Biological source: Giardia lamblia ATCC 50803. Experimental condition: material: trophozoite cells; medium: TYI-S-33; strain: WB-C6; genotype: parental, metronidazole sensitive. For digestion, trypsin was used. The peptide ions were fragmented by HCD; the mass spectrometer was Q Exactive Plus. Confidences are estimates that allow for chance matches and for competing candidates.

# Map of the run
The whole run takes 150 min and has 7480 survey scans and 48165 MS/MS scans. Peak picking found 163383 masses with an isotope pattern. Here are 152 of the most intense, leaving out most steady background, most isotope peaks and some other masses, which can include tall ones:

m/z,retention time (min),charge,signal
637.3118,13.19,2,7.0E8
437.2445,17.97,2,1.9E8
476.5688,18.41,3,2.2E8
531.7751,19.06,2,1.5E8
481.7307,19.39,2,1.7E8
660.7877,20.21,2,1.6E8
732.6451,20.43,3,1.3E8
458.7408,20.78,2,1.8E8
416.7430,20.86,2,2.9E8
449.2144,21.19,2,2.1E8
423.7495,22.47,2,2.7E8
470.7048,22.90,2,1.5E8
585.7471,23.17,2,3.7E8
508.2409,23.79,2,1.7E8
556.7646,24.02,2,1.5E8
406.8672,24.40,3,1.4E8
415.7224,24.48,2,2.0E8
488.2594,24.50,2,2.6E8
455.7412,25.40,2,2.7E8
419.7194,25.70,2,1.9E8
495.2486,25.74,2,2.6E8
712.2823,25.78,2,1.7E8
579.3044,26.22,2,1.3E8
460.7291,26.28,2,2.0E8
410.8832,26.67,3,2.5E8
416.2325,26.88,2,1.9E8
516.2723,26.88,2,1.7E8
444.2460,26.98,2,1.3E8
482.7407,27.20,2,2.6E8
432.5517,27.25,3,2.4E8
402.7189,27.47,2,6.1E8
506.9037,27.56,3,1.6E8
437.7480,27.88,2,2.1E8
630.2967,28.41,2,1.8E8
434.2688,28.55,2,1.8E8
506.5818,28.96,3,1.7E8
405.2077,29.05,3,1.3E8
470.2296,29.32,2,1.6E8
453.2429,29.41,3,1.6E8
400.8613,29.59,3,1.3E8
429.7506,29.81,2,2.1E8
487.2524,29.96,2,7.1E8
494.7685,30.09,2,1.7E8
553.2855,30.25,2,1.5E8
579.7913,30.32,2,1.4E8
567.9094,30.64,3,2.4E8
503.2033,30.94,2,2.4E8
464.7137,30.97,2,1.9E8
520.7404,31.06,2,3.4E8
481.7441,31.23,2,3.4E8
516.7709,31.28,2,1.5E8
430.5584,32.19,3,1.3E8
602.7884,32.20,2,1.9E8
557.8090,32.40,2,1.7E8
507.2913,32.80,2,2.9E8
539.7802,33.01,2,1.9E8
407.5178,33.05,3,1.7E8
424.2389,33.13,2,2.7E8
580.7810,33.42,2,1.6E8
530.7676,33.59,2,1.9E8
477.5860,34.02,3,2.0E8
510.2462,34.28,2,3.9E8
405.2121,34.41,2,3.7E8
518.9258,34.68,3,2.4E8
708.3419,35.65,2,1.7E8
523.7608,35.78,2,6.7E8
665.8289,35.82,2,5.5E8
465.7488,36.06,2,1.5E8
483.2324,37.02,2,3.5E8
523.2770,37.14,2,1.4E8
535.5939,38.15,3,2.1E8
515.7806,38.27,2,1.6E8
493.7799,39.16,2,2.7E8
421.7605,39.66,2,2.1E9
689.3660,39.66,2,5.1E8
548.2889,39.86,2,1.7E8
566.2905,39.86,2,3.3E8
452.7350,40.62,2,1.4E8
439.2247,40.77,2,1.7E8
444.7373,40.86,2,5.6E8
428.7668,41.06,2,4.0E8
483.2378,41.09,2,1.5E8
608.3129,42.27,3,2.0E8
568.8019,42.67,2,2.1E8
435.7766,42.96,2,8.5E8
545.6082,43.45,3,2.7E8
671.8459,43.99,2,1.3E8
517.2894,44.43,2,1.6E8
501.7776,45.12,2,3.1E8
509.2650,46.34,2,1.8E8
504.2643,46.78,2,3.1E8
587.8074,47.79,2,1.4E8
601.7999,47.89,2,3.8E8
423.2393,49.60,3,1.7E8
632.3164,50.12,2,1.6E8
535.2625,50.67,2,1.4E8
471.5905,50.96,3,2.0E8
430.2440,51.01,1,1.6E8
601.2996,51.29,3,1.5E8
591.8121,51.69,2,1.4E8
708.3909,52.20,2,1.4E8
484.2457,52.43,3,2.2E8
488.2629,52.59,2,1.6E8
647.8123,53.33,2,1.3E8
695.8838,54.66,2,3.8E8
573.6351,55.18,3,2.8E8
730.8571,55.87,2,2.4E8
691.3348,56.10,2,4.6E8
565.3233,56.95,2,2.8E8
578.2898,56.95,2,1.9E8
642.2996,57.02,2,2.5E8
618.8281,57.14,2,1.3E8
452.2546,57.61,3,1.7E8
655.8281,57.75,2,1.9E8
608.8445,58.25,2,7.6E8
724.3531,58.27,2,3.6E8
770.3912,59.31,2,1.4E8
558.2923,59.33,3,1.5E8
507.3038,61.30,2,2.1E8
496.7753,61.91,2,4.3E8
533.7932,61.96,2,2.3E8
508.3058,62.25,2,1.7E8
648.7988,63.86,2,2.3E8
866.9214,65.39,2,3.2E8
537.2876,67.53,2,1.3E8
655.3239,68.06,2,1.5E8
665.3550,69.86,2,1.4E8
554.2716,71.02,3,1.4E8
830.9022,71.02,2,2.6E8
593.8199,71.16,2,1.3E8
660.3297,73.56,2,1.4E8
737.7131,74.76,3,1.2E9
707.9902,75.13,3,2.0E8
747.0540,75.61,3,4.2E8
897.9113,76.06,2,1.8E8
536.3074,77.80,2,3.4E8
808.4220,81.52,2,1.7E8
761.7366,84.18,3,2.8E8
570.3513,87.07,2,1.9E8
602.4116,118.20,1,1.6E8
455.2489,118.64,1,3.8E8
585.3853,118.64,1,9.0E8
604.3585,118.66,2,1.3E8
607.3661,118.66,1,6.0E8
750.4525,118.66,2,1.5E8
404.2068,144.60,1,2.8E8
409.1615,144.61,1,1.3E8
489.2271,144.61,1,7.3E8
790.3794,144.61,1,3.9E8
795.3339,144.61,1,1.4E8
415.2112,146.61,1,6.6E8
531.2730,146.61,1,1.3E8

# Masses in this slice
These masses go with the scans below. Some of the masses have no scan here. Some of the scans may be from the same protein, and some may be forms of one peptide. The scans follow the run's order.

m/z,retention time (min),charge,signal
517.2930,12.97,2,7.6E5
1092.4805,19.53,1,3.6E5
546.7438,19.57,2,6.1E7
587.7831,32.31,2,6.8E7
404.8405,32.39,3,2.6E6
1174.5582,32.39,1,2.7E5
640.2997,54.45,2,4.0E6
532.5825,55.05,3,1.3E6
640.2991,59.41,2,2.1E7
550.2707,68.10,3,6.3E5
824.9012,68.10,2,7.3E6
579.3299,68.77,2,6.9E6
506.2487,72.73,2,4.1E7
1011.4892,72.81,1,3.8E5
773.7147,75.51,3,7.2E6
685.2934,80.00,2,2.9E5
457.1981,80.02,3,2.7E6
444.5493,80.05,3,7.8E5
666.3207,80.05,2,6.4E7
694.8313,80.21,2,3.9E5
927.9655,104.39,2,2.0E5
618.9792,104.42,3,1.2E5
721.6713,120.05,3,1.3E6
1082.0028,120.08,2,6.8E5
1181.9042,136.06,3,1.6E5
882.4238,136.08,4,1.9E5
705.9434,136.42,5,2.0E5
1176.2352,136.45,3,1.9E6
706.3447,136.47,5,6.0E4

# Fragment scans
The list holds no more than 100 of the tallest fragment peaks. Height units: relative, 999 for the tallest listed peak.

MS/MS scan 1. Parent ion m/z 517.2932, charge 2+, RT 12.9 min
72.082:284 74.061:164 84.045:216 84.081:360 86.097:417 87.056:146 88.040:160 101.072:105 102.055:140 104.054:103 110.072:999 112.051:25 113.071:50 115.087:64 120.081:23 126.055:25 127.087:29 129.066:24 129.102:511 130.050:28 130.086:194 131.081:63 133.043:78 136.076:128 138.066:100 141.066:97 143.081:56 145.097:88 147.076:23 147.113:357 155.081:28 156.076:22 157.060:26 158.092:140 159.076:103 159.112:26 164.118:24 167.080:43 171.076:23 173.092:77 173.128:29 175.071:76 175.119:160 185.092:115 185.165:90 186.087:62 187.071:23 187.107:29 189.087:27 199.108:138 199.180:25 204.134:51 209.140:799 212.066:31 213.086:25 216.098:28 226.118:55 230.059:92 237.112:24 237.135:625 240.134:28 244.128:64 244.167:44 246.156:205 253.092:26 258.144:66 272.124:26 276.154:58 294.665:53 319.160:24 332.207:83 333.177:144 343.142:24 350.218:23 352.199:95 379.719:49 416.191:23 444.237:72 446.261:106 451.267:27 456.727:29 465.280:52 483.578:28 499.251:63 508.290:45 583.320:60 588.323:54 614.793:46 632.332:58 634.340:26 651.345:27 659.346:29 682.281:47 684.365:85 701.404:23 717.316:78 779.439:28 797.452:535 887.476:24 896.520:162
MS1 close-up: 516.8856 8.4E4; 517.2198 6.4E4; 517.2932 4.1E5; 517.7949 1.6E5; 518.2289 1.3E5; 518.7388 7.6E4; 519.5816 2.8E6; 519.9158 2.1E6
Interpreted peaks: 147.113 y1 +K; 276.154 y2 +E; 333.177 y3 +G; 446.261 y4 +I; 583.320 y5 +H; 684.365 y6 +T; 797.452 y7 +L; 896.520 y8 +V; 237.135 b2 +HV; 350.218 b3 +L; 451.267 b4 +T; 588.323 b5 +H; 294.665 b5²⁺; 701.404 b6 +I; 379.719 b7²⁺ +G; 887.476 b8 +E; 444.237 b8²⁺; 129.102 y1-H2O; 130.086 y1-NH3; 258.144 y2-H2O; 779.439 y7-H2O; 332.207 b3-H2O; 209.140 a2; 508.290 p-H2O²⁺; 159.076 int GE-CO; 187.071 int GE; 352.199 int LTH; 465.280 int LTHI; 72.082 V immonium; 74.061 T immonium; 84.045 E-H2O immonium; 84.081 K-NH3 immonium; 86.097 L/I immonium; 102.055 E immonium; 110.072 H immonium
Candidate: HVLTHIGEK
Assignment confidence: confident, 99%
Protein: Calmodulin (GL50803_005333, E2RTT2)

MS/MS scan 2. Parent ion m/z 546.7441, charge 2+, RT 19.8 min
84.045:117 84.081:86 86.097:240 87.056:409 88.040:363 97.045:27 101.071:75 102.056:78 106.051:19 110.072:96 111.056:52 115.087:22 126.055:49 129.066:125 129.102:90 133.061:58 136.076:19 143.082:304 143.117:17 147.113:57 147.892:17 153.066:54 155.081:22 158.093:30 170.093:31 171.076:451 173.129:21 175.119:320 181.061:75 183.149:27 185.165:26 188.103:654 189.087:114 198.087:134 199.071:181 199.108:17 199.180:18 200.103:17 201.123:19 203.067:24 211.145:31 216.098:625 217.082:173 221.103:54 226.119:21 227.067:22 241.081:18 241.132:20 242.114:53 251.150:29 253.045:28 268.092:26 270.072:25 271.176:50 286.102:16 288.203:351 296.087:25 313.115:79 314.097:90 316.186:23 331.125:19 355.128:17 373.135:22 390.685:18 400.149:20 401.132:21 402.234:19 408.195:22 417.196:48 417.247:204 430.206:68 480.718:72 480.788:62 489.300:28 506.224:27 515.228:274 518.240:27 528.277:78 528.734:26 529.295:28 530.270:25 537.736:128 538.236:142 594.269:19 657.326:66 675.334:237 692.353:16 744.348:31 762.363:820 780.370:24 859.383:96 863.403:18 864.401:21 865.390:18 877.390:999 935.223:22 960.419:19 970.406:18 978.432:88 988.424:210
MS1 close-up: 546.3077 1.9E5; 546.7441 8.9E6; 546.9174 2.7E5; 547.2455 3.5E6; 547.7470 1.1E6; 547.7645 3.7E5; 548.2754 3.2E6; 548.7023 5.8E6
Interpreted peaks: 175.119 y1 +R; 288.203 y2 +L; 417.247 y3 +E; 675.334 y5 +EE; 762.363 y6 +S; 877.390 y7 +D; 978.432 y8 +T; 216.098 b2 +NT; 331.125 b3 +D; 158.093 y1-NH3; 271.176 y2-NH3; 528.277 y4-H2O; 657.326 y5-H2O; 744.348 y6-H2O; 859.383 y7-H2O; 960.419 y8-H2O; 480.718 y8-H2O²⁺; 198.087 b2-H2O; 199.071 b2-NH3; 313.115 b3-H2O; 314.097 b3-NH3; 400.149 b4-H2O; 401.132 b4-NH3; 87.056 a1; 188.103 a2; 537.736 p-H2O²⁺; 538.236 p-NH3²⁺; 189.087 int TD-CO; 203.067 int DS; 217.082 int TD; 84.045 E-H2O immonium; 86.097 L/I immonium; 88.040 D immonium; 102.056 E immonium
Candidate: NTDSEEELR
Assignment confidence: confident, 99%
Protein: Calmodulin (GL50803_005333, E2RTT2)

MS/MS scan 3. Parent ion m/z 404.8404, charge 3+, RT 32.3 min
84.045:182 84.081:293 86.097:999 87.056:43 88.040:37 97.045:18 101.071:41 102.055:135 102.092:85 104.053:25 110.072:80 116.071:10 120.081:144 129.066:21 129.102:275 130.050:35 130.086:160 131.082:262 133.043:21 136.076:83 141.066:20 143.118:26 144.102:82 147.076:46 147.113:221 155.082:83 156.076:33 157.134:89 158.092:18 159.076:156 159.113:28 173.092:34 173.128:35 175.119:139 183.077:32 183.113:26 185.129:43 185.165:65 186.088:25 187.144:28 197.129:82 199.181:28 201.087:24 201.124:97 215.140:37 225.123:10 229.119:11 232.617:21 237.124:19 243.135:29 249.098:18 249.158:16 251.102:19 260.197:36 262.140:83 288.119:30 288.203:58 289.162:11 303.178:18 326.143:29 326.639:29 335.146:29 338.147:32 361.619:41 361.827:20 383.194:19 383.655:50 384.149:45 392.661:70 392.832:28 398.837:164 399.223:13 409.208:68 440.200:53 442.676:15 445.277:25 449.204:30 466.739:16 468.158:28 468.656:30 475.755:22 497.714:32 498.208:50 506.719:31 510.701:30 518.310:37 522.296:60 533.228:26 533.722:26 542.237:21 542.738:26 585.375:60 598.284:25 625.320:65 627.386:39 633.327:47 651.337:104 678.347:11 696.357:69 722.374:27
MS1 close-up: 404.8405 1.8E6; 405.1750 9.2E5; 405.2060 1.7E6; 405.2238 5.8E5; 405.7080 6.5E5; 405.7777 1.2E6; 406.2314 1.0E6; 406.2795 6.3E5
Interpreted peaks: 147.113 y1 +K; 260.197 y2 +I; 445.277 y4 +GQ; 335.146 y6²⁺ +GE[+37.9469]; 392.661 y7²⁺ +D; 449.204 y8²⁺ +I; 506.719 y9²⁺ +D; 338.147 y9³⁺; 542.237 y10²⁺ +A; 361.827 y10³⁺; 201.087 b2 +EA; 129.102 y1-H2O; 130.086 y1-NH3; 326.143 y6-H2O²⁺; 383.655 y7-H2O²⁺; 384.149 y7-NH3²⁺; 440.200 y8-H2O²⁺; 497.714 y9-H2O²⁺; 498.208 y9-NH3²⁺; 533.228 y10-H2O²⁺; 533.722 y10-NH3²⁺; 183.077 b2-H2O; 102.055 a1; 173.092 a2; 288.119 a3; 398.837 p-H2O³⁺; 84.045 E-H2O immonium; 84.081 K-NH3 immonium; 86.097 L/I immonium; 88.040 D immonium; 101.071 Q immonium; 542.738 y10²⁺ isotope
Candidate: EADIDGEGQIK with a calcium ion in place of two protons (+37.947 Da) (unlocalised)
Assignment confidence: fairly confident, 90%
Protein: Calmodulin (GL50803_005333, E2RTT2)

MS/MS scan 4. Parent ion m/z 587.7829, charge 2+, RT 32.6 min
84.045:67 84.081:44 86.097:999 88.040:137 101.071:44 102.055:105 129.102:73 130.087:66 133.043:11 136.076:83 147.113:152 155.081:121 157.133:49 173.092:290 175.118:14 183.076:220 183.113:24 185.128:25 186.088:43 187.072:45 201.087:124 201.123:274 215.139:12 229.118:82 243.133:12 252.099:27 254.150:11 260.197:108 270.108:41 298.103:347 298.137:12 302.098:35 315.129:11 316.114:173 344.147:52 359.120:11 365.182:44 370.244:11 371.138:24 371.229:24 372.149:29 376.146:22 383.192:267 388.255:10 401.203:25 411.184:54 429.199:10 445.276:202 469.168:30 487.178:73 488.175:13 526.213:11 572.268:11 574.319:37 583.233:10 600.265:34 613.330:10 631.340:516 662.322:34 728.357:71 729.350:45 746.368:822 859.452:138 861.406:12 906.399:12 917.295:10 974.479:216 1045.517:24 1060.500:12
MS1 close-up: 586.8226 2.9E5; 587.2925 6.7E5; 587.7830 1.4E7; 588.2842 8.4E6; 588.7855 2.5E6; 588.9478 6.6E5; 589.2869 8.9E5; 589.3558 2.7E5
Relative to scan 3, the neutral mass is about 37.95 Da lighter. The peaks in common include scan 3's b2, y1, y2 and y4.
Interpreted peaks: 147.113 y1 +K; 260.197 y2 +I; 388.255 y3 +Q; 445.276 y4 +G; 574.319 y5 +E; 631.340 y6 +G; 746.368 y7 +D; 859.452 y8 +I; 974.479 y9 +D; 1045.517 y10 +A; 201.087 b2 +EA; 316.114 b3 +D; 429.199 b4 +I; 129.102 y1-H2O; 130.087 y1-NH3; 370.244 y3-H2O; 371.229 y3-NH3; 613.330 y6-H2O; 728.357 y7-H2O; 183.076 b2-H2O; 298.103 b3-H2O; 411.184 b4-H2O; 526.213 b5-H2O; 583.233 b6-H2O; 102.055 a1; 173.092 a2; 401.203 a4; 186.088 int GQ; 187.072 int AD; 201.123 int DI-CO; 229.118 int DI; 302.098 int DGE; 315.129 int EGQ; 344.147 int DID; 359.120 int DGEG; 372.149 int GEGQ; 84.045 E-H2O immonium; 84.081 K-NH3 immonium; 86.097 L/I immonium; 88.040 D immonium; 101.071 Q immonium
Candidate: EADIDGEGQIK
Assignment confidence: confident, 99%
Protein: Calmodulin (GL50803_005333, E2RTT2)

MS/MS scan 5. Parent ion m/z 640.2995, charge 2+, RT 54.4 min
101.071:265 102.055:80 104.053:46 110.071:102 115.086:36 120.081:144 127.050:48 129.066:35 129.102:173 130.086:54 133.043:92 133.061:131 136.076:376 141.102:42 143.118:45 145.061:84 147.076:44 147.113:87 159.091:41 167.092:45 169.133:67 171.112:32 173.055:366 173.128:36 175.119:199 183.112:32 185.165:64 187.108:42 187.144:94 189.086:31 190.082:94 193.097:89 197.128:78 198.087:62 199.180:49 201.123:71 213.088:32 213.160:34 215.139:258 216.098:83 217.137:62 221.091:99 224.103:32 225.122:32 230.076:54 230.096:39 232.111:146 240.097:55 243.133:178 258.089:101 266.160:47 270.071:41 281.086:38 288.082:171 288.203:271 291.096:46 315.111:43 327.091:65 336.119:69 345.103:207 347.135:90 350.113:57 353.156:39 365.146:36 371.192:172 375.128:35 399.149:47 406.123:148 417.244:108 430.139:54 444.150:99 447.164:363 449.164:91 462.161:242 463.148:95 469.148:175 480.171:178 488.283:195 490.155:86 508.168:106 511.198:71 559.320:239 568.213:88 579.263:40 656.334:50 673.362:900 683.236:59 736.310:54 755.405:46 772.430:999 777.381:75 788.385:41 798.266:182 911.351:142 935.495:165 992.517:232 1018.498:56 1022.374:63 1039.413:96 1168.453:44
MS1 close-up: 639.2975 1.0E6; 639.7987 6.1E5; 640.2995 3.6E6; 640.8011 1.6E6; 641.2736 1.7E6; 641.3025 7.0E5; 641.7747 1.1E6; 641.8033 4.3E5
Interpreted peaks: 175.119 y1 +R; 288.203 y2 +L; 417.244 y3 +E; 488.283 y4 +A; 559.320 y5 +A; 673.362 y6 +N; 772.430 y7 +V; 935.495 y8 +Y; 992.517 y9 +G; 173.055 b2 +N[+0.9840]G; 288.082 b3 +D; 345.103 b4 +G; 508.168 b5 +Y; 656.334 y6-NH3; 755.405 y7-NH3; 270.071 b3-H2O; 327.091 b4-H2O; 490.155 b5-H2O; 145.061 a2; 480.171 a5; 193.097 int GY-CO; 215.139 int EL-CO; 221.091 int GY; 225.122 int EL-H2O; 230.076 int GDG; 243.133 int EL; 336.119 int DGY; 102.055 E immonium; 136.076 Y immonium
Candidate: N[+0.9840]GDGYVNAAELR
Assignment confidence: confident, 99%
Protein: Calmodulin (GL50803_005333, E2RTT2)

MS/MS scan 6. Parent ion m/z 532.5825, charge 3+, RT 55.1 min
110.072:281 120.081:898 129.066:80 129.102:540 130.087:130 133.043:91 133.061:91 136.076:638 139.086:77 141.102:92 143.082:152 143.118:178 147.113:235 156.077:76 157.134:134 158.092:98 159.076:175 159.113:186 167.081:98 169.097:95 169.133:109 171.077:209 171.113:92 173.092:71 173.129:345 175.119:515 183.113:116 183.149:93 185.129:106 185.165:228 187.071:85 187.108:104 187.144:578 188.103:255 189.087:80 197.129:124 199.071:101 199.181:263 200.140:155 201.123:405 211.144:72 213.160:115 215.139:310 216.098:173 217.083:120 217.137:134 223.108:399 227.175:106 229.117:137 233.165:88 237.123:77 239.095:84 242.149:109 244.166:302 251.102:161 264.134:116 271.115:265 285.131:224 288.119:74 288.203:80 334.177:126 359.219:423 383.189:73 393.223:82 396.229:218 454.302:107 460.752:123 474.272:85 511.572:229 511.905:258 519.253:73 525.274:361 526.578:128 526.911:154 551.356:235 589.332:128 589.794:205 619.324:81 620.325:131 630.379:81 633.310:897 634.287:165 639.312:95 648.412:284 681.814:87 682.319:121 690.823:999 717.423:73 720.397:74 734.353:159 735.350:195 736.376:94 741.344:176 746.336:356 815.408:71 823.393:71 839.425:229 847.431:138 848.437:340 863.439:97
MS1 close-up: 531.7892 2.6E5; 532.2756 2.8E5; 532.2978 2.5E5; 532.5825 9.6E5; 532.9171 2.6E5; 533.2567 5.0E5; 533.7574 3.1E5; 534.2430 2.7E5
Interpreted peaks: 175.119 y1 +R; 393.223 y3 +AF; 396.229 y6²⁺ +LRE; 460.752 y7²⁺ +E; 525.274 y8²⁺ +E; 589.794 y9²⁺ +E; 633.310 y10²⁺ +S; 690.823 y11²⁺ +D; 741.344 y12²⁺ +T; 216.098 b2 +NT; 158.092 y1-NH3; 681.814 y11-H2O²⁺; 199.071 b2-NH3; 188.103 a2; 526.578 p-H2O³⁺; 526.911 p-NH3³⁺; 120.081 F immonium; 682.319 y11-H2O²⁺ isotope
Candidate: NTDSEEELREAFR
Assignment confidence: confident, 99%
Protein: Calmodulin (GL50803_005333, E2RTT2)

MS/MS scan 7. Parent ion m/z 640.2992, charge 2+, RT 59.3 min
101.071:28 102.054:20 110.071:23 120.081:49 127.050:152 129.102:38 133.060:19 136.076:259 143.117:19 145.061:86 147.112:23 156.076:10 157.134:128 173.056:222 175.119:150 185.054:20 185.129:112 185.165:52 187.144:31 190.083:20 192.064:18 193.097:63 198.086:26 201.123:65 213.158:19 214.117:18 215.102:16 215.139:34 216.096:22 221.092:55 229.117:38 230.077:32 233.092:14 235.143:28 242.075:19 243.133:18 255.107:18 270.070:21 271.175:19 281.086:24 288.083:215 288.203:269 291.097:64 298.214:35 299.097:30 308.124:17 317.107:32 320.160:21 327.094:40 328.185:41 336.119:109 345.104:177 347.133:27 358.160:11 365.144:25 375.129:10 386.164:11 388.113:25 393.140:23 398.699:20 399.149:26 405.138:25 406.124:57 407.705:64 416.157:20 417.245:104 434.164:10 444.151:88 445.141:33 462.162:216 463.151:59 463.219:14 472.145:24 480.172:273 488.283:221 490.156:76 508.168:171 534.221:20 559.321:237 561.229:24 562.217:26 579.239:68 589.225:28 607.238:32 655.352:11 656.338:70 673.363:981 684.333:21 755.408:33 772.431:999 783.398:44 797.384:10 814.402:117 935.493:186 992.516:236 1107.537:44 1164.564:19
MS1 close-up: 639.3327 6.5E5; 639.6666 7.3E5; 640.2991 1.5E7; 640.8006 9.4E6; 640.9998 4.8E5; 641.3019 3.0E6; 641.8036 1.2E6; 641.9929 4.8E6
Same precursor as scan 5, but 5 min later. Recurring here: that scan's y2, y3, y4, y5, y6, y7, y8 and y9.
Interpreted peaks: 175.119 y1 +R; 288.203 y2 +L; 417.245 y3 +E; 488.283 y4 +A; 559.321 y5 +A; 673.363 y6 +N; 772.431 y7 +V; 935.493 y8 +Y; 992.516 y9 +G; 1107.537 y10 +D; 1164.564 y11 +G; 173.056 b2 +N[+0.9840]G; 288.083 b3 +D; 345.104 b4 +G; 508.168 b5 +Y; 607.238 b6 +V; 271.175 y2-NH3; 655.352 y6-H2O; 656.338 y6-NH3; 755.408 y7-NH3; 270.070 b3-H2O; 327.094 b4-H2O; 490.156 b5-H2O; 589.225 b6-H2O; 145.061 a2; 317.107 a4; 480.172 a5; 579.239 a6; 193.097 int GY-CO; 214.117 int VN; 215.139 int EL-CO; 221.092 int GY; 230.077 int GDG; 243.133 int EL; 320.160 int GYV; 336.119 int DGY; 386.164 int NAAE; 393.140 int GDGY; 102.054 E immonium; 136.076 Y immonium
Candidate: N[+0.9840]GDGYVNAAELR
Assignment confidence: confident, 99%
Protein: Calmodulin (GL50803_005333, E2RTT2)

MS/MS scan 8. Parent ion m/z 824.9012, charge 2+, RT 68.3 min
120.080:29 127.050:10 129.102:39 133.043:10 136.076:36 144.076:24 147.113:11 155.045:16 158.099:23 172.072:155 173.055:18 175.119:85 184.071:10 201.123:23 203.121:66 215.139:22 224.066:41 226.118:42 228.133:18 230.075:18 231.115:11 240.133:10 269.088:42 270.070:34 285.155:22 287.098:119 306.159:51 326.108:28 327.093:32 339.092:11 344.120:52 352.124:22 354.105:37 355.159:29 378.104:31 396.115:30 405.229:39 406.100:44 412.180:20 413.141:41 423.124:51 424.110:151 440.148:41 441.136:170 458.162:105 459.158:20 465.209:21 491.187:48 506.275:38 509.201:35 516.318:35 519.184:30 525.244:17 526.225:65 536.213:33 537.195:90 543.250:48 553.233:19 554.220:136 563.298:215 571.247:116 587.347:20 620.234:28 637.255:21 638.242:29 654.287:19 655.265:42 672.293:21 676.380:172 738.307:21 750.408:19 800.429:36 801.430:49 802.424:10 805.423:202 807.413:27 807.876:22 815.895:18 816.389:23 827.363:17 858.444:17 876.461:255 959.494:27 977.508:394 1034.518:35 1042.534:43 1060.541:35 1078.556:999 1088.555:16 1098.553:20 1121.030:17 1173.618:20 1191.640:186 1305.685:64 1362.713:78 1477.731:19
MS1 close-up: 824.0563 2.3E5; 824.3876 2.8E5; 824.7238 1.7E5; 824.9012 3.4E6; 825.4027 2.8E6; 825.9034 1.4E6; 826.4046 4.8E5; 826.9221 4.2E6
Interpreted peaks: 175.119 y1 +R; 306.159 y2 +M; 405.229 y3 +V; 506.275 y4 +T; 563.298 y5 +G; 676.380 y6 +L; 805.423 y7 +E; 876.461 y8 +A; 977.508 y9 +T; 1078.556 y10 +T; 1191.640 y11 +I; 1305.685 y12 +N; 1362.713 y13 +G; 1477.731 y14 +D; 172.072 b2 +NG; 287.098 b3 +D; 344.120 b4 +G; 458.162 b5 +N; 571.247 b6 +I; 672.293 b7 +T; 858.444 y8-H2O; 959.494 y9-H2O; 1060.541 y10-H2O; 1173.618 y11-H2O; 155.045 b2-NH3; 269.088 b3-H2O; 270.070 b3-NH3; 326.108 b4-H2O; 327.093 b4-NH3; 440.148 b5-H2O; 441.136 b5-NH3; 553.233 b6-H2O; 554.220 b6-NH3; 654.287 b7-H2O; 655.265 b7-NH3; 144.076 a2; 543.250 a6; 815.895 p-H2O²⁺; 816.389 p-NH3²⁺; 173.055 int GD; 201.123 int TV; 203.121 int VM-CO; 215.139 int IT; 228.133 int NI; 230.075 int GDG; 231.115 int VM; 285.155 int GNI
Candidate: NGDGNITTAELGTVMR
Assignment confidence: confident, 99%
Protein: Calmodulin (GL50803_005333, E2RTT2)

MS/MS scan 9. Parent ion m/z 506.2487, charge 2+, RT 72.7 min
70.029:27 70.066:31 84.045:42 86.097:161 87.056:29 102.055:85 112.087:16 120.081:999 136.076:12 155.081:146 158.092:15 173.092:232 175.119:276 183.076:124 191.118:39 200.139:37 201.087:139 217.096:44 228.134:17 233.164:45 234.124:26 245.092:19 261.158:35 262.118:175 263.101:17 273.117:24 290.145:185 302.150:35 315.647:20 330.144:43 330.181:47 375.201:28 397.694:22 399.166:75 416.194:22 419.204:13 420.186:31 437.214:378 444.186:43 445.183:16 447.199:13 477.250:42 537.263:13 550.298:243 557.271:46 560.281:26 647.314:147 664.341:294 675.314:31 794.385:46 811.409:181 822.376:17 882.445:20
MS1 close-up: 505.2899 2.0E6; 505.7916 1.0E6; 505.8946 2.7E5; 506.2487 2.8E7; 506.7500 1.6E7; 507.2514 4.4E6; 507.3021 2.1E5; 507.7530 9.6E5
Interpreted peaks: 175.119 y1 +R; 290.145 y2 +D; 437.214 y3 +F; 550.298 y4 +L; 664.341 y5 +N; 811.409 y6 +F; 882.445 y7 +A; 201.087 b2 +EA; 158.092 y1-NH3; 273.117 y2-NH3; 419.204 y3-H2O; 420.186 y3-NH3; 647.314 y5-NH3; 794.385 y6-NH3; 397.694 y6-NH3²⁺; 183.076 b2-H2O; 330.144 b3-H2O; 444.186 b4-H2O; 557.271 b5-H2O; 102.055 a1; 173.092 a2; 200.139 int NL-CO; 228.134 int NL; 233.164 int LF-CO; 234.124 int FN-CO; 261.158 int LF; 262.118 int FN; 263.101 int FD; 375.201 int FNL; 84.045 E-H2O immonium; 86.097 L/I immonium; 87.056 N immonium; 112.087 R-NH3 immonium; 120.081 F immonium
Candidate: EAFNLFDR
Assignment confidence: confident, 99%
Protein: Calmodulin (GL50803_005333, E2RTT2)

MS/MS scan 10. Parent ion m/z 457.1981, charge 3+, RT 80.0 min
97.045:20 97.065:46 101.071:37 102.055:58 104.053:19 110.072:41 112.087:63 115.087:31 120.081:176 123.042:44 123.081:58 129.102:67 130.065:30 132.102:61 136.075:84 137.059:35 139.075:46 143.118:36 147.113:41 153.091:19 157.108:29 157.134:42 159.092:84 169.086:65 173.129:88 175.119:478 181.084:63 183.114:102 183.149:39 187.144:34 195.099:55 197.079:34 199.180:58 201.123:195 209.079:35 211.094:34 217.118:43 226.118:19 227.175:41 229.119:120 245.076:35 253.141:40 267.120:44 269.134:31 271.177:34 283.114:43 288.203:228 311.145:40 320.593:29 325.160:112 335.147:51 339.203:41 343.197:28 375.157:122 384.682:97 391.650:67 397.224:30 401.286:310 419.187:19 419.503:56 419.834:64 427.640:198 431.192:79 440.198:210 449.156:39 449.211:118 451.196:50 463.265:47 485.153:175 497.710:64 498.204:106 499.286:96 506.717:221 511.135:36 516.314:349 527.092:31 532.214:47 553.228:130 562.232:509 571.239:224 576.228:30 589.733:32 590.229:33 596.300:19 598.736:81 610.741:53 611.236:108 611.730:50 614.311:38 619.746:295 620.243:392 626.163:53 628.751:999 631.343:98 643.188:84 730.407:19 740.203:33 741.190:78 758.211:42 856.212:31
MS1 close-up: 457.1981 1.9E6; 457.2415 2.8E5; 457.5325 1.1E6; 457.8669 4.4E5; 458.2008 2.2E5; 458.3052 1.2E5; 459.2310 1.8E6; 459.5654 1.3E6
Interpreted peaks: 175.119 y1 +R; 288.203 y2 +L; 401.286 y3 +L; 516.314 y4 +D; 631.343 y5 +D; 730.407 y6 +V; 506.717 y8²⁺ +DE[+37.9469]; 571.239 y9²⁺ +E; 628.751 y10²⁺ +D; 419.503 y10³⁺; 229.119 b2 +LD; 157.108 y1-H2O; 271.177 y2-NH3; 499.286 y4-NH3; 614.311 y5-NH3; 440.198 y7-H2O²⁺; 497.710 y8-H2O²⁺; 498.204 y8-NH3²⁺; 562.232 y9-H2O²⁺; 619.746 y10-H2O²⁺; 620.243 y10-NH3²⁺; 201.123 a2; 451.196 p-H2O³⁺; 199.180 int LL-CO; 227.175 int LL; 245.076 int DE; 511.135 int EDE[+37.9469]V; 527.092 int DEDE[+37.9469]; 102.055 E immonium; 112.087 R-NH3 immonium; 419.834 y10³⁺ isotope
Candidate: LDEDEVDDLLR + a calcium ion in place of two protons (+37.947 Da) (site open)
Assignment confidence: fairly confident, 90%
Protein: Calmodulin (GL50803_005333, E2RTT2)

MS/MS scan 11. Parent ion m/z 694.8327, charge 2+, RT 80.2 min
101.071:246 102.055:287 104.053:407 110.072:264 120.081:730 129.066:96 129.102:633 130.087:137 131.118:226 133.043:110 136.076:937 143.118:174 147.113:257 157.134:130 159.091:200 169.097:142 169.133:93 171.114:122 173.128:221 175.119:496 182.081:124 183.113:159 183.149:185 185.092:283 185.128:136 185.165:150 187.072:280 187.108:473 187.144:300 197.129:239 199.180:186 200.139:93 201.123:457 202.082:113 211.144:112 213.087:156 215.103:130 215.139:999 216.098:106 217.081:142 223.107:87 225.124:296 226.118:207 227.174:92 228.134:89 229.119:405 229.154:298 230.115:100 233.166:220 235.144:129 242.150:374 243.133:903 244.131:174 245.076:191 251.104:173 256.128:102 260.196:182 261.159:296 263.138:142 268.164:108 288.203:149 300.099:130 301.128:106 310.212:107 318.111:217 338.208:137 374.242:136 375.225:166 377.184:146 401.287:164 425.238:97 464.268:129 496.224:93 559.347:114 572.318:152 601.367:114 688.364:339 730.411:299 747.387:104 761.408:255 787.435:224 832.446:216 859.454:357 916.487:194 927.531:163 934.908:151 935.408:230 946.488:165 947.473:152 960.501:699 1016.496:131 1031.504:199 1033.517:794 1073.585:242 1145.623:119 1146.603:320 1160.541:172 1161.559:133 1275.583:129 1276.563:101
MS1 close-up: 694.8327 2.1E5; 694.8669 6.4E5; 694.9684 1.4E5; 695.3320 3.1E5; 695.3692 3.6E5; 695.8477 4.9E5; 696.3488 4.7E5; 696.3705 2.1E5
Interpreted peaks: 175.119 y1 +R; 288.203 y2 +L; 401.287 y3 +L; 688.364 y5 +D[+57.0215]D; 787.435 y6 +V; 916.487 y7 +E; 1031.504 y8 +D; 1160.541 y9 +E; 1275.583 y10 +D; 229.119 b2 +LD; 201.123 a2; 102.055 E immonium
Candidate: LDEDEVD[+57.0215]DLLR
Assignment confidence: doubtful, 15%
Could also be: LDEDEVDD[+57.0215]LLR - doubtful, 15%; LDED[+57.0215]EVDDLLR - doubtful, 5%
The peaks do not settle the modification site.
Protein: Calmodulin (GL50803_005333, E2RTT2), if the peptide is right

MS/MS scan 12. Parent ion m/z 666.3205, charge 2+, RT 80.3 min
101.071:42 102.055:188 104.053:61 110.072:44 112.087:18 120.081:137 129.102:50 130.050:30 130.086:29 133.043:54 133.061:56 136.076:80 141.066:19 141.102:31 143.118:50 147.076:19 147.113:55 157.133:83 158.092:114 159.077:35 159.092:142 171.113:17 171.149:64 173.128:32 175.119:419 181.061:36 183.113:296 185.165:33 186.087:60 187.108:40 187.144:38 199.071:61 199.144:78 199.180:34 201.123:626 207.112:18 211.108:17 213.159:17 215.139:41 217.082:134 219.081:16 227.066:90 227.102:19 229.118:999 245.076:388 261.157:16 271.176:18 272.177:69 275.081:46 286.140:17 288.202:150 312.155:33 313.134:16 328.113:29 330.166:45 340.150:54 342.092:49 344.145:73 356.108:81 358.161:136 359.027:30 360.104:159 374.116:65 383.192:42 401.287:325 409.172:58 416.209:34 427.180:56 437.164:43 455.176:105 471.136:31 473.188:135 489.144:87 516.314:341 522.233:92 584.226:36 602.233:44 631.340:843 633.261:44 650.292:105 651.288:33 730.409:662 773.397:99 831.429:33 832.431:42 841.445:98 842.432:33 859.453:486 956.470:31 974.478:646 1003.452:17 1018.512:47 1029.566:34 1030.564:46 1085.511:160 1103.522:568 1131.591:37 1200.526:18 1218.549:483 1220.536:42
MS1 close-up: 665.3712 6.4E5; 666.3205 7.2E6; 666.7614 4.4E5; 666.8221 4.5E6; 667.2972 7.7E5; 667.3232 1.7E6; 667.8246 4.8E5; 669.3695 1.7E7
Against scan 10, this peptide measures about 37.95 Da lighter. Shared peaks include scan 10's b2, y1, y2, y3, y4, y5 and y6.
Interpreted peaks: 175.119 y1 +R; 288.202 y2 +L; 401.287 y3 +L; 516.314 y4 +D; 631.340 y5 +D; 730.409 y6 +V; 859.453 y7 +E; 974.478 y8 +D; 1103.522 y9 +E; 1218.549 y10 +D; 229.118 b2 +LD; 358.161 b3 +E; 473.188 b4 +D; 602.233 b5 +E; 158.092 y1-NH3; 271.176 y2-NH3; 841.445 y7-H2O; 842.432 y7-NH3; 956.470 y8-H2O; 1085.511 y9-H2O; 211.108 b2-H2O; 340.150 b3-H2O; 455.176 b4-H2O; 201.123 a2; 330.166 a3; 217.082 int DE-CO; 227.066 int DE-H2O; 245.076 int DE; 342.092 int DED-H2O; 344.145 int DEV; 356.108 int EDE-H2O; 360.104 int DED; 374.116 int EDE; 489.144 int DEDE; 102.055 E immonium; 112.087 R-NH3 immonium
Candidate: LDEDEVDDLLR
Assignment confidence: confident, 99%
Protein: Calmodulin (GL50803_005333, E2RTT2)

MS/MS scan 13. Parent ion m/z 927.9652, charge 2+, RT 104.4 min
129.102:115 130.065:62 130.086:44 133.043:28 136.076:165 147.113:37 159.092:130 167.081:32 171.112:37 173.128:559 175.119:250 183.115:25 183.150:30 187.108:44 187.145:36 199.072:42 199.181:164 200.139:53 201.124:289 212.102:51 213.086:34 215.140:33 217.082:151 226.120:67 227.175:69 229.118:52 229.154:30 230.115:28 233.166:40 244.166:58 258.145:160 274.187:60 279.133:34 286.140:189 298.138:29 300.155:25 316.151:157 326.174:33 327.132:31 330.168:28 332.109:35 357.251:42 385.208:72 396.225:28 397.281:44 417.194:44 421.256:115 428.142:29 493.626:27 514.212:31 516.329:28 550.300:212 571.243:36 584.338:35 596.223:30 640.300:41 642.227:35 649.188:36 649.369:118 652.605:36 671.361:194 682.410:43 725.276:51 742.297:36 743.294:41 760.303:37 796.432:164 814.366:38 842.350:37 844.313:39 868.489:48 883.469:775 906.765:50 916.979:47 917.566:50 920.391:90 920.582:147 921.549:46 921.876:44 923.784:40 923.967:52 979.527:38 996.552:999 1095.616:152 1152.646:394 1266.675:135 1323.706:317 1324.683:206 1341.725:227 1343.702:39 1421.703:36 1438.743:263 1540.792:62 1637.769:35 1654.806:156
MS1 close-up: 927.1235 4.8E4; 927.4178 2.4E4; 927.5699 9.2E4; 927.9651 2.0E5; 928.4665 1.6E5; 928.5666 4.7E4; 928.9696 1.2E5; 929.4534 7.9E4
Interpreted peaks: 175.119 y1 +R; 274.187 y2 +V; 421.256 y3 +F; 550.300 y4 +E; 649.369 y5 +V; 796.432 y6 +F; 883.469 y7 +S; 996.552 y8 +I; 1095.616 y9 +V; 1152.646 y10 +G; 1266.675 y11 +N; 1323.706 y12 +G; 1438.743 y13 +D; 1654.806 y15 +DT; 201.124 b2 +SI; 316.151 b3 +D; 417.194 b4 +T; 760.303 b8; 979.527 y8-NH3; 1421.703 y13-NH3; 1637.769 y15-NH3; 183.115 b2-H2O; 298.138 b3-H2O; 514.212 b5-H2O; 571.243 b6-H2O; 742.297 b8-H2O; 743.294 b8-NH3; 842.350 b9-NH3; 173.128 a2; 199.072 int DT-H2O; 217.082 int DT; 229.118 int ID; 330.168 int IDT; 332.109 int DTD
Candidate: SIDTDGNGVISFVEFVR
Assignment confidence: confident, 99%
Protein: Calmodulin (GL50803_005333, E2RTT2)

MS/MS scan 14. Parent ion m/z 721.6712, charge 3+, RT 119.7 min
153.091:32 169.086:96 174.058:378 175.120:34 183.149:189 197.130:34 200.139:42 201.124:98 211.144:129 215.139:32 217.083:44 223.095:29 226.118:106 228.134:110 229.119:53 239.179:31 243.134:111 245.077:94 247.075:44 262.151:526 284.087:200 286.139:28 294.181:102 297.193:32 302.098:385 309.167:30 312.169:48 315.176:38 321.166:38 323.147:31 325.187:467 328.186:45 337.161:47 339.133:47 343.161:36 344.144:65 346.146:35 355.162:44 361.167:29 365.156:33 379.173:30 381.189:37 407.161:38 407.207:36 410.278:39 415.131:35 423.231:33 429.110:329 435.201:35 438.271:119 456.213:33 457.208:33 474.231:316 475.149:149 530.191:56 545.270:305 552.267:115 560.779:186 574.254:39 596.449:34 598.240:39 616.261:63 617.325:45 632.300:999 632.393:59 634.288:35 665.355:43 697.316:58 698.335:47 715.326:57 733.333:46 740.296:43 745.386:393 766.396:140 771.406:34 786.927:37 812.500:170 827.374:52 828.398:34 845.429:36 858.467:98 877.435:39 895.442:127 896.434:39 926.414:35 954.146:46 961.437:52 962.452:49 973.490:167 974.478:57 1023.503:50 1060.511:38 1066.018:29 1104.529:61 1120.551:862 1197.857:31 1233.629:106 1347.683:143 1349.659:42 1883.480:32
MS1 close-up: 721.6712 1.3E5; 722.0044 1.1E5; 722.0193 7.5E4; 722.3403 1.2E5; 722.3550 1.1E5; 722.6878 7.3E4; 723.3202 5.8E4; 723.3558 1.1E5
Interpreted peaks: 294.181 y2 +FK; 552.267 y4 +EE; 665.355 y5 +L; 766.396 y6 +T; 895.442 y7 +E; 1023.503 y8 +Q; 1120.551 y9 +P; 560.779 y9²⁺; 1233.629 y10 +L; 617.325 y10²⁺; 1347.683 y11 +N; 174.058 b1 +[+42.0106]-M; 475.149 b4 +EGD; 877.435 y7-H2O; 284.087 int EGD-H2O; 302.098 int EGD; 325.187 int PIN; 355.162 int PQE; 438.271 int PINL; 456.213 int PQET; 698.335 int PQETLE
Candidate: [+42.0106]-MEGDMPINLPQETLEEFK
Assignment confidence: confident, 99%
Protein: Calmodulin (GL50803_005333, E2RTT2)

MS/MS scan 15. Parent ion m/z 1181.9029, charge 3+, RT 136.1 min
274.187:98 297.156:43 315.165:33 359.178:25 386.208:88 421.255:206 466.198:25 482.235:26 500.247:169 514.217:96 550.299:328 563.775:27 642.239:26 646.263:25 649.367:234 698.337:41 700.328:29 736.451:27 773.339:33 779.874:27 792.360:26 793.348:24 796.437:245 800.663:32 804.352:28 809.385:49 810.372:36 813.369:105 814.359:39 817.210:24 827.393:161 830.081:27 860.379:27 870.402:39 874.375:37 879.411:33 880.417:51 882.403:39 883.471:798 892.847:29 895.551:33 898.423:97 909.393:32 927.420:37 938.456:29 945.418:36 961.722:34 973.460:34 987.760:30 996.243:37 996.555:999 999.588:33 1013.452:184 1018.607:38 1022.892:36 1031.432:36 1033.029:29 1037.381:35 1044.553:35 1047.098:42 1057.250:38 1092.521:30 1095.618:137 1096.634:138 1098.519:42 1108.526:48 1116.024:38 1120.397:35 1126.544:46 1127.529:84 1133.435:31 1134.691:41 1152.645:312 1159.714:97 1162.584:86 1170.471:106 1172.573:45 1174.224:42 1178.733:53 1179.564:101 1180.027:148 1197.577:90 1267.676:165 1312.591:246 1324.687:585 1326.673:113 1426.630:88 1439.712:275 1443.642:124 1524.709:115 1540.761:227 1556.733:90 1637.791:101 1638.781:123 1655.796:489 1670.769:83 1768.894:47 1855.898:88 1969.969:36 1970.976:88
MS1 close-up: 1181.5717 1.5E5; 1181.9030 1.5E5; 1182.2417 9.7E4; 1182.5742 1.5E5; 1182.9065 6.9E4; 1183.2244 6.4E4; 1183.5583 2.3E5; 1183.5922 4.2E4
Interpreted peaks: 274.187 y2 +VR; 421.255 y3 +F; 550.299 y4 +E; 649.367 y5 +V; 796.437 y6 +F; 883.471 y7 +S; 996.555 y8 +I; 1095.618 y9 +V; 1152.645 y10 +G; 1267.676 y11 +N[+0.9840]; 1324.687 y12 +G; 1439.712 y13 +D; 1540.761 y14 +T; 1655.796 y15 +D; 1768.894 y16 +I; 1855.898 y17 +S; 1969.969 y18 +N; 386.208 b4; 500.247 b5 +N; 698.337 b7 +PT; 827.393 b8 +E; 898.423 b9 +A; 1013.452 b10 +D; 1126.544 b11 +L; 1197.577 b12 +A; 1312.591 b13 +D; 1637.791 y15-H2O; 1638.781 y15-NH3; 1033.029 y19-H2O²⁺; 482.235 b5-H2O; 809.385 b8-H2O; 810.372 b8-NH3; 880.417 b9-H2O; 1108.526 b11-H2O; 1179.564 b12-H2O; 297.156 int INS-H2O; 315.165 int INS; 514.217 int PTEAD; 1970.976 y18 isotope
Candidate: SLGQNPTEADLADM[+15.9949]INSIDTDGN[+0.9840]GVISFVEFVR at M+2
Assignment confidence: fairly confident, 90%
Protein: Calmodulin (GL50803_005333, E2RTT2)

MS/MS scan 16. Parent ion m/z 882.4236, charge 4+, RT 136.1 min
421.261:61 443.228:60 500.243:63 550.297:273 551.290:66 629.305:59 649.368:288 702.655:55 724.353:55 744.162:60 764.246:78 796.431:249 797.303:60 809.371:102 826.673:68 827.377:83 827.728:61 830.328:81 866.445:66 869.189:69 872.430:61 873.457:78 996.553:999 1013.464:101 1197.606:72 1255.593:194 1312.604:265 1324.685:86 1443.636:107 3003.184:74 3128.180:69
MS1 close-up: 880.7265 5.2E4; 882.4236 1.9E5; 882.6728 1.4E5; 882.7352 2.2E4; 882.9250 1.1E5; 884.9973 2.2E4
Interpreted peaks: 421.261 y3 +FVR; 550.297 y4 +E; 649.368 y5 +V; 796.431 y6 +F; 996.553 y8 +IS; 1324.685 y12; 500.243 b5; 827.377 b8 +PTE; 1013.464 b10 +AD; 1312.604 b13 +LAD; 1443.636 b14 +M; 866.445 y7-NH3; 809.371 b8-H2O
Candidate: SLGQNPTEADLADMINSIDTDGN[+0.9840]GVISFVEFVR at M+1
Assignment confidence: fairly confident, 85%
Protein: Calmodulin (GL50803_005333, E2RTT2)

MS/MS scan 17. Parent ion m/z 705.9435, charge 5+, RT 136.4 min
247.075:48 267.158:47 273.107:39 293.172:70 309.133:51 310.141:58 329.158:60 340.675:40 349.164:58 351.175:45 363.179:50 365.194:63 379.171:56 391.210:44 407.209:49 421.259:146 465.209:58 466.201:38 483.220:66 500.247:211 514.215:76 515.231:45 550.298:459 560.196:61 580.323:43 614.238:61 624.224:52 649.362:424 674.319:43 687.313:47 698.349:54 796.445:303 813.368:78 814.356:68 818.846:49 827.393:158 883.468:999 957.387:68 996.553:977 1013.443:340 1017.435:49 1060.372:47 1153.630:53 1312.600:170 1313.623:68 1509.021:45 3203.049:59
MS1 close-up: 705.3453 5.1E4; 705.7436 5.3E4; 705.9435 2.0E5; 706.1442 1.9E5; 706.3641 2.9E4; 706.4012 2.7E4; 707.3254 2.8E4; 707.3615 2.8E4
Interpreted peaks: 421.259 y3 +FVR; 550.298 y4 +E; 649.362 y5 +V; 796.445 y6 +F; 883.468 y7 +S; 996.553 y8 +I; 500.247 b5; 698.349 b7 +PT; 827.393 b8 +E; 1013.443 b10 +AD; 1312.600 b13 +LAD; 483.220 b5-NH3; 247.075 int DM; 514.215 int PTEAD
Candidate: SLGQNPTEADLADMINSIDTDGNGVISFVEFVR at M+1
Assignment confidence: fairly confident, 90%
Protein: Calmodulin (GL50803_005333, E2RTT2)

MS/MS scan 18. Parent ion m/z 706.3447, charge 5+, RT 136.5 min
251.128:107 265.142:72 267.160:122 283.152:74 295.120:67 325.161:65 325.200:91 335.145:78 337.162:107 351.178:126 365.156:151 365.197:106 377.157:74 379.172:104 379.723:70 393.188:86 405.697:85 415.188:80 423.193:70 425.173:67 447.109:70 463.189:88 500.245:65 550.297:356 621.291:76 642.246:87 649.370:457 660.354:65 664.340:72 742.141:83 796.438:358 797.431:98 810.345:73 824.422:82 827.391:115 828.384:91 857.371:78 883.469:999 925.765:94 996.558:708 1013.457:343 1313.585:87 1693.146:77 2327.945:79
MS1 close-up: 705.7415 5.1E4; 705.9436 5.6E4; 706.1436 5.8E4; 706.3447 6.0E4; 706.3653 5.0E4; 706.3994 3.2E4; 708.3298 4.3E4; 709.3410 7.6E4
Interpreted peaks: 550.297 y4; 649.370 y5 +V; 796.438 y6 +F; 883.469 y7 +S; 996.558 y8 +I; 500.245 b5; 827.391 b8 +PTE; 1013.457 b10 +AD
Candidate: SLGQNPTEADLADMINSIDTDGNGVISFVEFVR at M+3
Assignment confidence: fairly confident, 85%
Protein: Calmodulin (GL50803_005333, E2RTT2)

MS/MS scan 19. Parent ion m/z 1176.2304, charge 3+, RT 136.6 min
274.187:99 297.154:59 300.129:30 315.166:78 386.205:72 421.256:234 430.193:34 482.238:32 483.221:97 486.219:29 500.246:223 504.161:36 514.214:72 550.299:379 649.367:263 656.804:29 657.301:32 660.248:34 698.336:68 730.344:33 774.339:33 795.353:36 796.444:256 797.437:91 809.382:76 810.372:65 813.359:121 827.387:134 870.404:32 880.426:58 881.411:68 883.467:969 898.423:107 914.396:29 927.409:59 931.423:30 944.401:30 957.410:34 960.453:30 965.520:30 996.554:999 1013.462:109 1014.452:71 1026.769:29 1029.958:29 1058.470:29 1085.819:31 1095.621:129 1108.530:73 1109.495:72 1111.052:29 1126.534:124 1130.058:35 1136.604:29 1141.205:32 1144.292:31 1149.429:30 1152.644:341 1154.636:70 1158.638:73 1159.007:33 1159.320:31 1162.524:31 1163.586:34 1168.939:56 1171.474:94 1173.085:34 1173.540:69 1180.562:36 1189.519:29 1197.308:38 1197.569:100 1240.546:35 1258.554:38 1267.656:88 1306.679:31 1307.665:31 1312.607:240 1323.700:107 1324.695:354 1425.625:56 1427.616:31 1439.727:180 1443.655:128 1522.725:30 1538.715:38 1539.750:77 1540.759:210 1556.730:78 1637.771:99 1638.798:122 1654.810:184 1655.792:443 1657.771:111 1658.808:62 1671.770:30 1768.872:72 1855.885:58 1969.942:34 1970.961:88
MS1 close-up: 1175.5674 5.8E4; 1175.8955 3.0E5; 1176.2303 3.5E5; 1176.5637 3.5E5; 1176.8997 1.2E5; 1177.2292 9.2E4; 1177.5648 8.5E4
Interpreted peaks: 274.187 y2 +VR; 421.256 y3 +F; 550.299 y4 +E; 649.367 y5 +V; 796.444 y6 +F; 883.467 y7 +S; 996.554 y8 +I; 1095.621 y9 +V; 1152.644 y10 +G; 1267.656 y11 +N[+0.9840]; 1324.695 y12 +G; 1439.727 y13 +D; 1540.759 y14 +T; 1655.792 y15 +D; 1768.872 y16 +I; 1855.885 y17 +S; 1969.942 y18 +N; 386.205 b4; 500.246 b5 +N; 698.336 b7 +PT; 827.387 b8 +E; 898.423 b9 +A; 1013.462 b10 +D; 1126.534 b11 +L; 1197.569 b12 +A; 1312.607 b13 +D; 1443.655 b14 +M; 1556.730 b15 +I; 1306.679 y12-H2O; 1307.665 y12-NH3; 1522.725 y14-H2O; 1637.771 y15-H2O; 482.238 b5-H2O; 483.221 b5-NH3; 809.382 b8-H2O; 810.372 b8-NH3; 880.426 b9-H2O; 881.411 b9-NH3; 1108.530 b11-H2O; 1109.495 b11-NH3; 1180.562 b12-NH3; 1425.625 b14-H2O; 1538.715 b15-H2O; 297.154 int INS-H2O; 300.129 int GQN; 315.166 int INS; 430.193 int NSID; 514.214 int PTEAD; 1970.961 y18 isotope
Candidate: SLGQNPTEADLADMINSIDTDGN[+0.9840]GVISFVEFVR at M+1
Assignment confidence: fairly confident, 90%
Protein: Calmodulin (GL50803_005333, E2RTT2)

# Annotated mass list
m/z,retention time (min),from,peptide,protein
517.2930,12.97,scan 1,HVLTHIGEK,Calmodulin (E2RTT2)
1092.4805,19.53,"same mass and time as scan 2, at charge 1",NTDSEEELR,Calmodulin (E2RTT2)
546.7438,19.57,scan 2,NTDSEEELR,Calmodulin (E2RTT2)
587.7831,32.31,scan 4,EADIDGEGQIK,Calmodulin (E2RTT2)
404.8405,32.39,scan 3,"EADIDGEGQIK, carrying a calcium ion in place of two protons (+37.947 Da) at an undetermined site",Calmodulin (E2RTT2)
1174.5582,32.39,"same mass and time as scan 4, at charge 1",EADIDGEGQIK,Calmodulin (E2RTT2)
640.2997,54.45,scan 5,N[+0.9840]GDGYVNAAELR,Calmodulin (E2RTT2)
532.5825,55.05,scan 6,NTDSEEELREAFR,Calmodulin (E2RTT2)
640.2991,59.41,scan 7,N[+0.9840]GDGYVNAAELR,Calmodulin (E2RTT2)
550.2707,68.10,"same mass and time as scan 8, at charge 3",NGDGNITTAELGTVMR,Calmodulin (E2RTT2)
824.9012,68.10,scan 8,NGDGNITTAELGTVMR,Calmodulin (E2RTT2)
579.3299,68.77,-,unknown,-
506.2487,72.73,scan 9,EAFNLFDR,Calmodulin (E2RTT2)
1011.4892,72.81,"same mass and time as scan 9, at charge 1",EAFNLFDR,Calmodulin (E2RTT2)
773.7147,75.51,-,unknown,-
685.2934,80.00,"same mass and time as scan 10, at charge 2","LDEDEVDDLLR, carrying a calcium ion in place of two protons (+37.947 Da) at an undetermined site",Calmodulin (E2RTT2)
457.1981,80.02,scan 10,"LDEDEVDDLLR plus a calcium ion in place of two protons (+37.947 Da), site not determined",Calmodulin (E2RTT2)
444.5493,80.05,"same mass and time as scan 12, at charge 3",LDEDEVDDLLR,Calmodulin (E2RTT2)
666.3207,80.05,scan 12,LDEDEVDDLLR,Calmodulin (E2RTT2)
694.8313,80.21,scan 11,LDEDEVD[+57.0215]DLLR (only a guess),"Calmodulin (E2RTT2), if the peptide is right"
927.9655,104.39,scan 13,SIDTDGNGVISFVEFVR,Calmodulin (E2RTT2)
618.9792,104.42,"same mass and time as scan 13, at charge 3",SIDTDGNGVISFVEFVR,Calmodulin (E2RTT2)
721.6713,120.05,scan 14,[+42.0106]-MEGDMPINLPQETLEEFK,Calmodulin (E2RTT2)
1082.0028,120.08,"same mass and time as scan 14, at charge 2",[+42.0106]-MEGDMPINLPQETLEEFK,Calmodulin (E2RTT2)
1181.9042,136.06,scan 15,SLGQNPTEADLADM[+15.9949]INSIDTDGN[+0.9840]GVISFVEFVR at M+2,Calmodulin (E2RTT2)
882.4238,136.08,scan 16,SLGQNPTEADLADMINSIDTDGN[+0.9840]GVISFVEFVR at M+1,Calmodulin (E2RTT2)
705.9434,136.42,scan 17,SLGQNPTEADLADMINSIDTDGNGVISFVEFVR at M+1,Calmodulin (E2RTT2)
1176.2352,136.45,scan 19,SLGQNPTEADLADMINSIDTDGN[+0.9840]GVISFVEFVR at M+1,Calmodulin (E2RTT2)
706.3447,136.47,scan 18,SLGQNPTEADLADMINSIDTDGNGVISFVEFVR at M+3,Calmodulin (E2RTT2)

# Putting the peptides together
- Scans 1, 2, 3, 4, 5, 6, 7, 8, 9, 10, 12, 13, 14, 15, 16, 17, 18 and 19: 11 peptides of Calmodulin (GL50803_005333, E2RTT2). These scans cover residues 1-75, 83-95 and 100-142 of its 153 residues. Scan 11 may belong here too.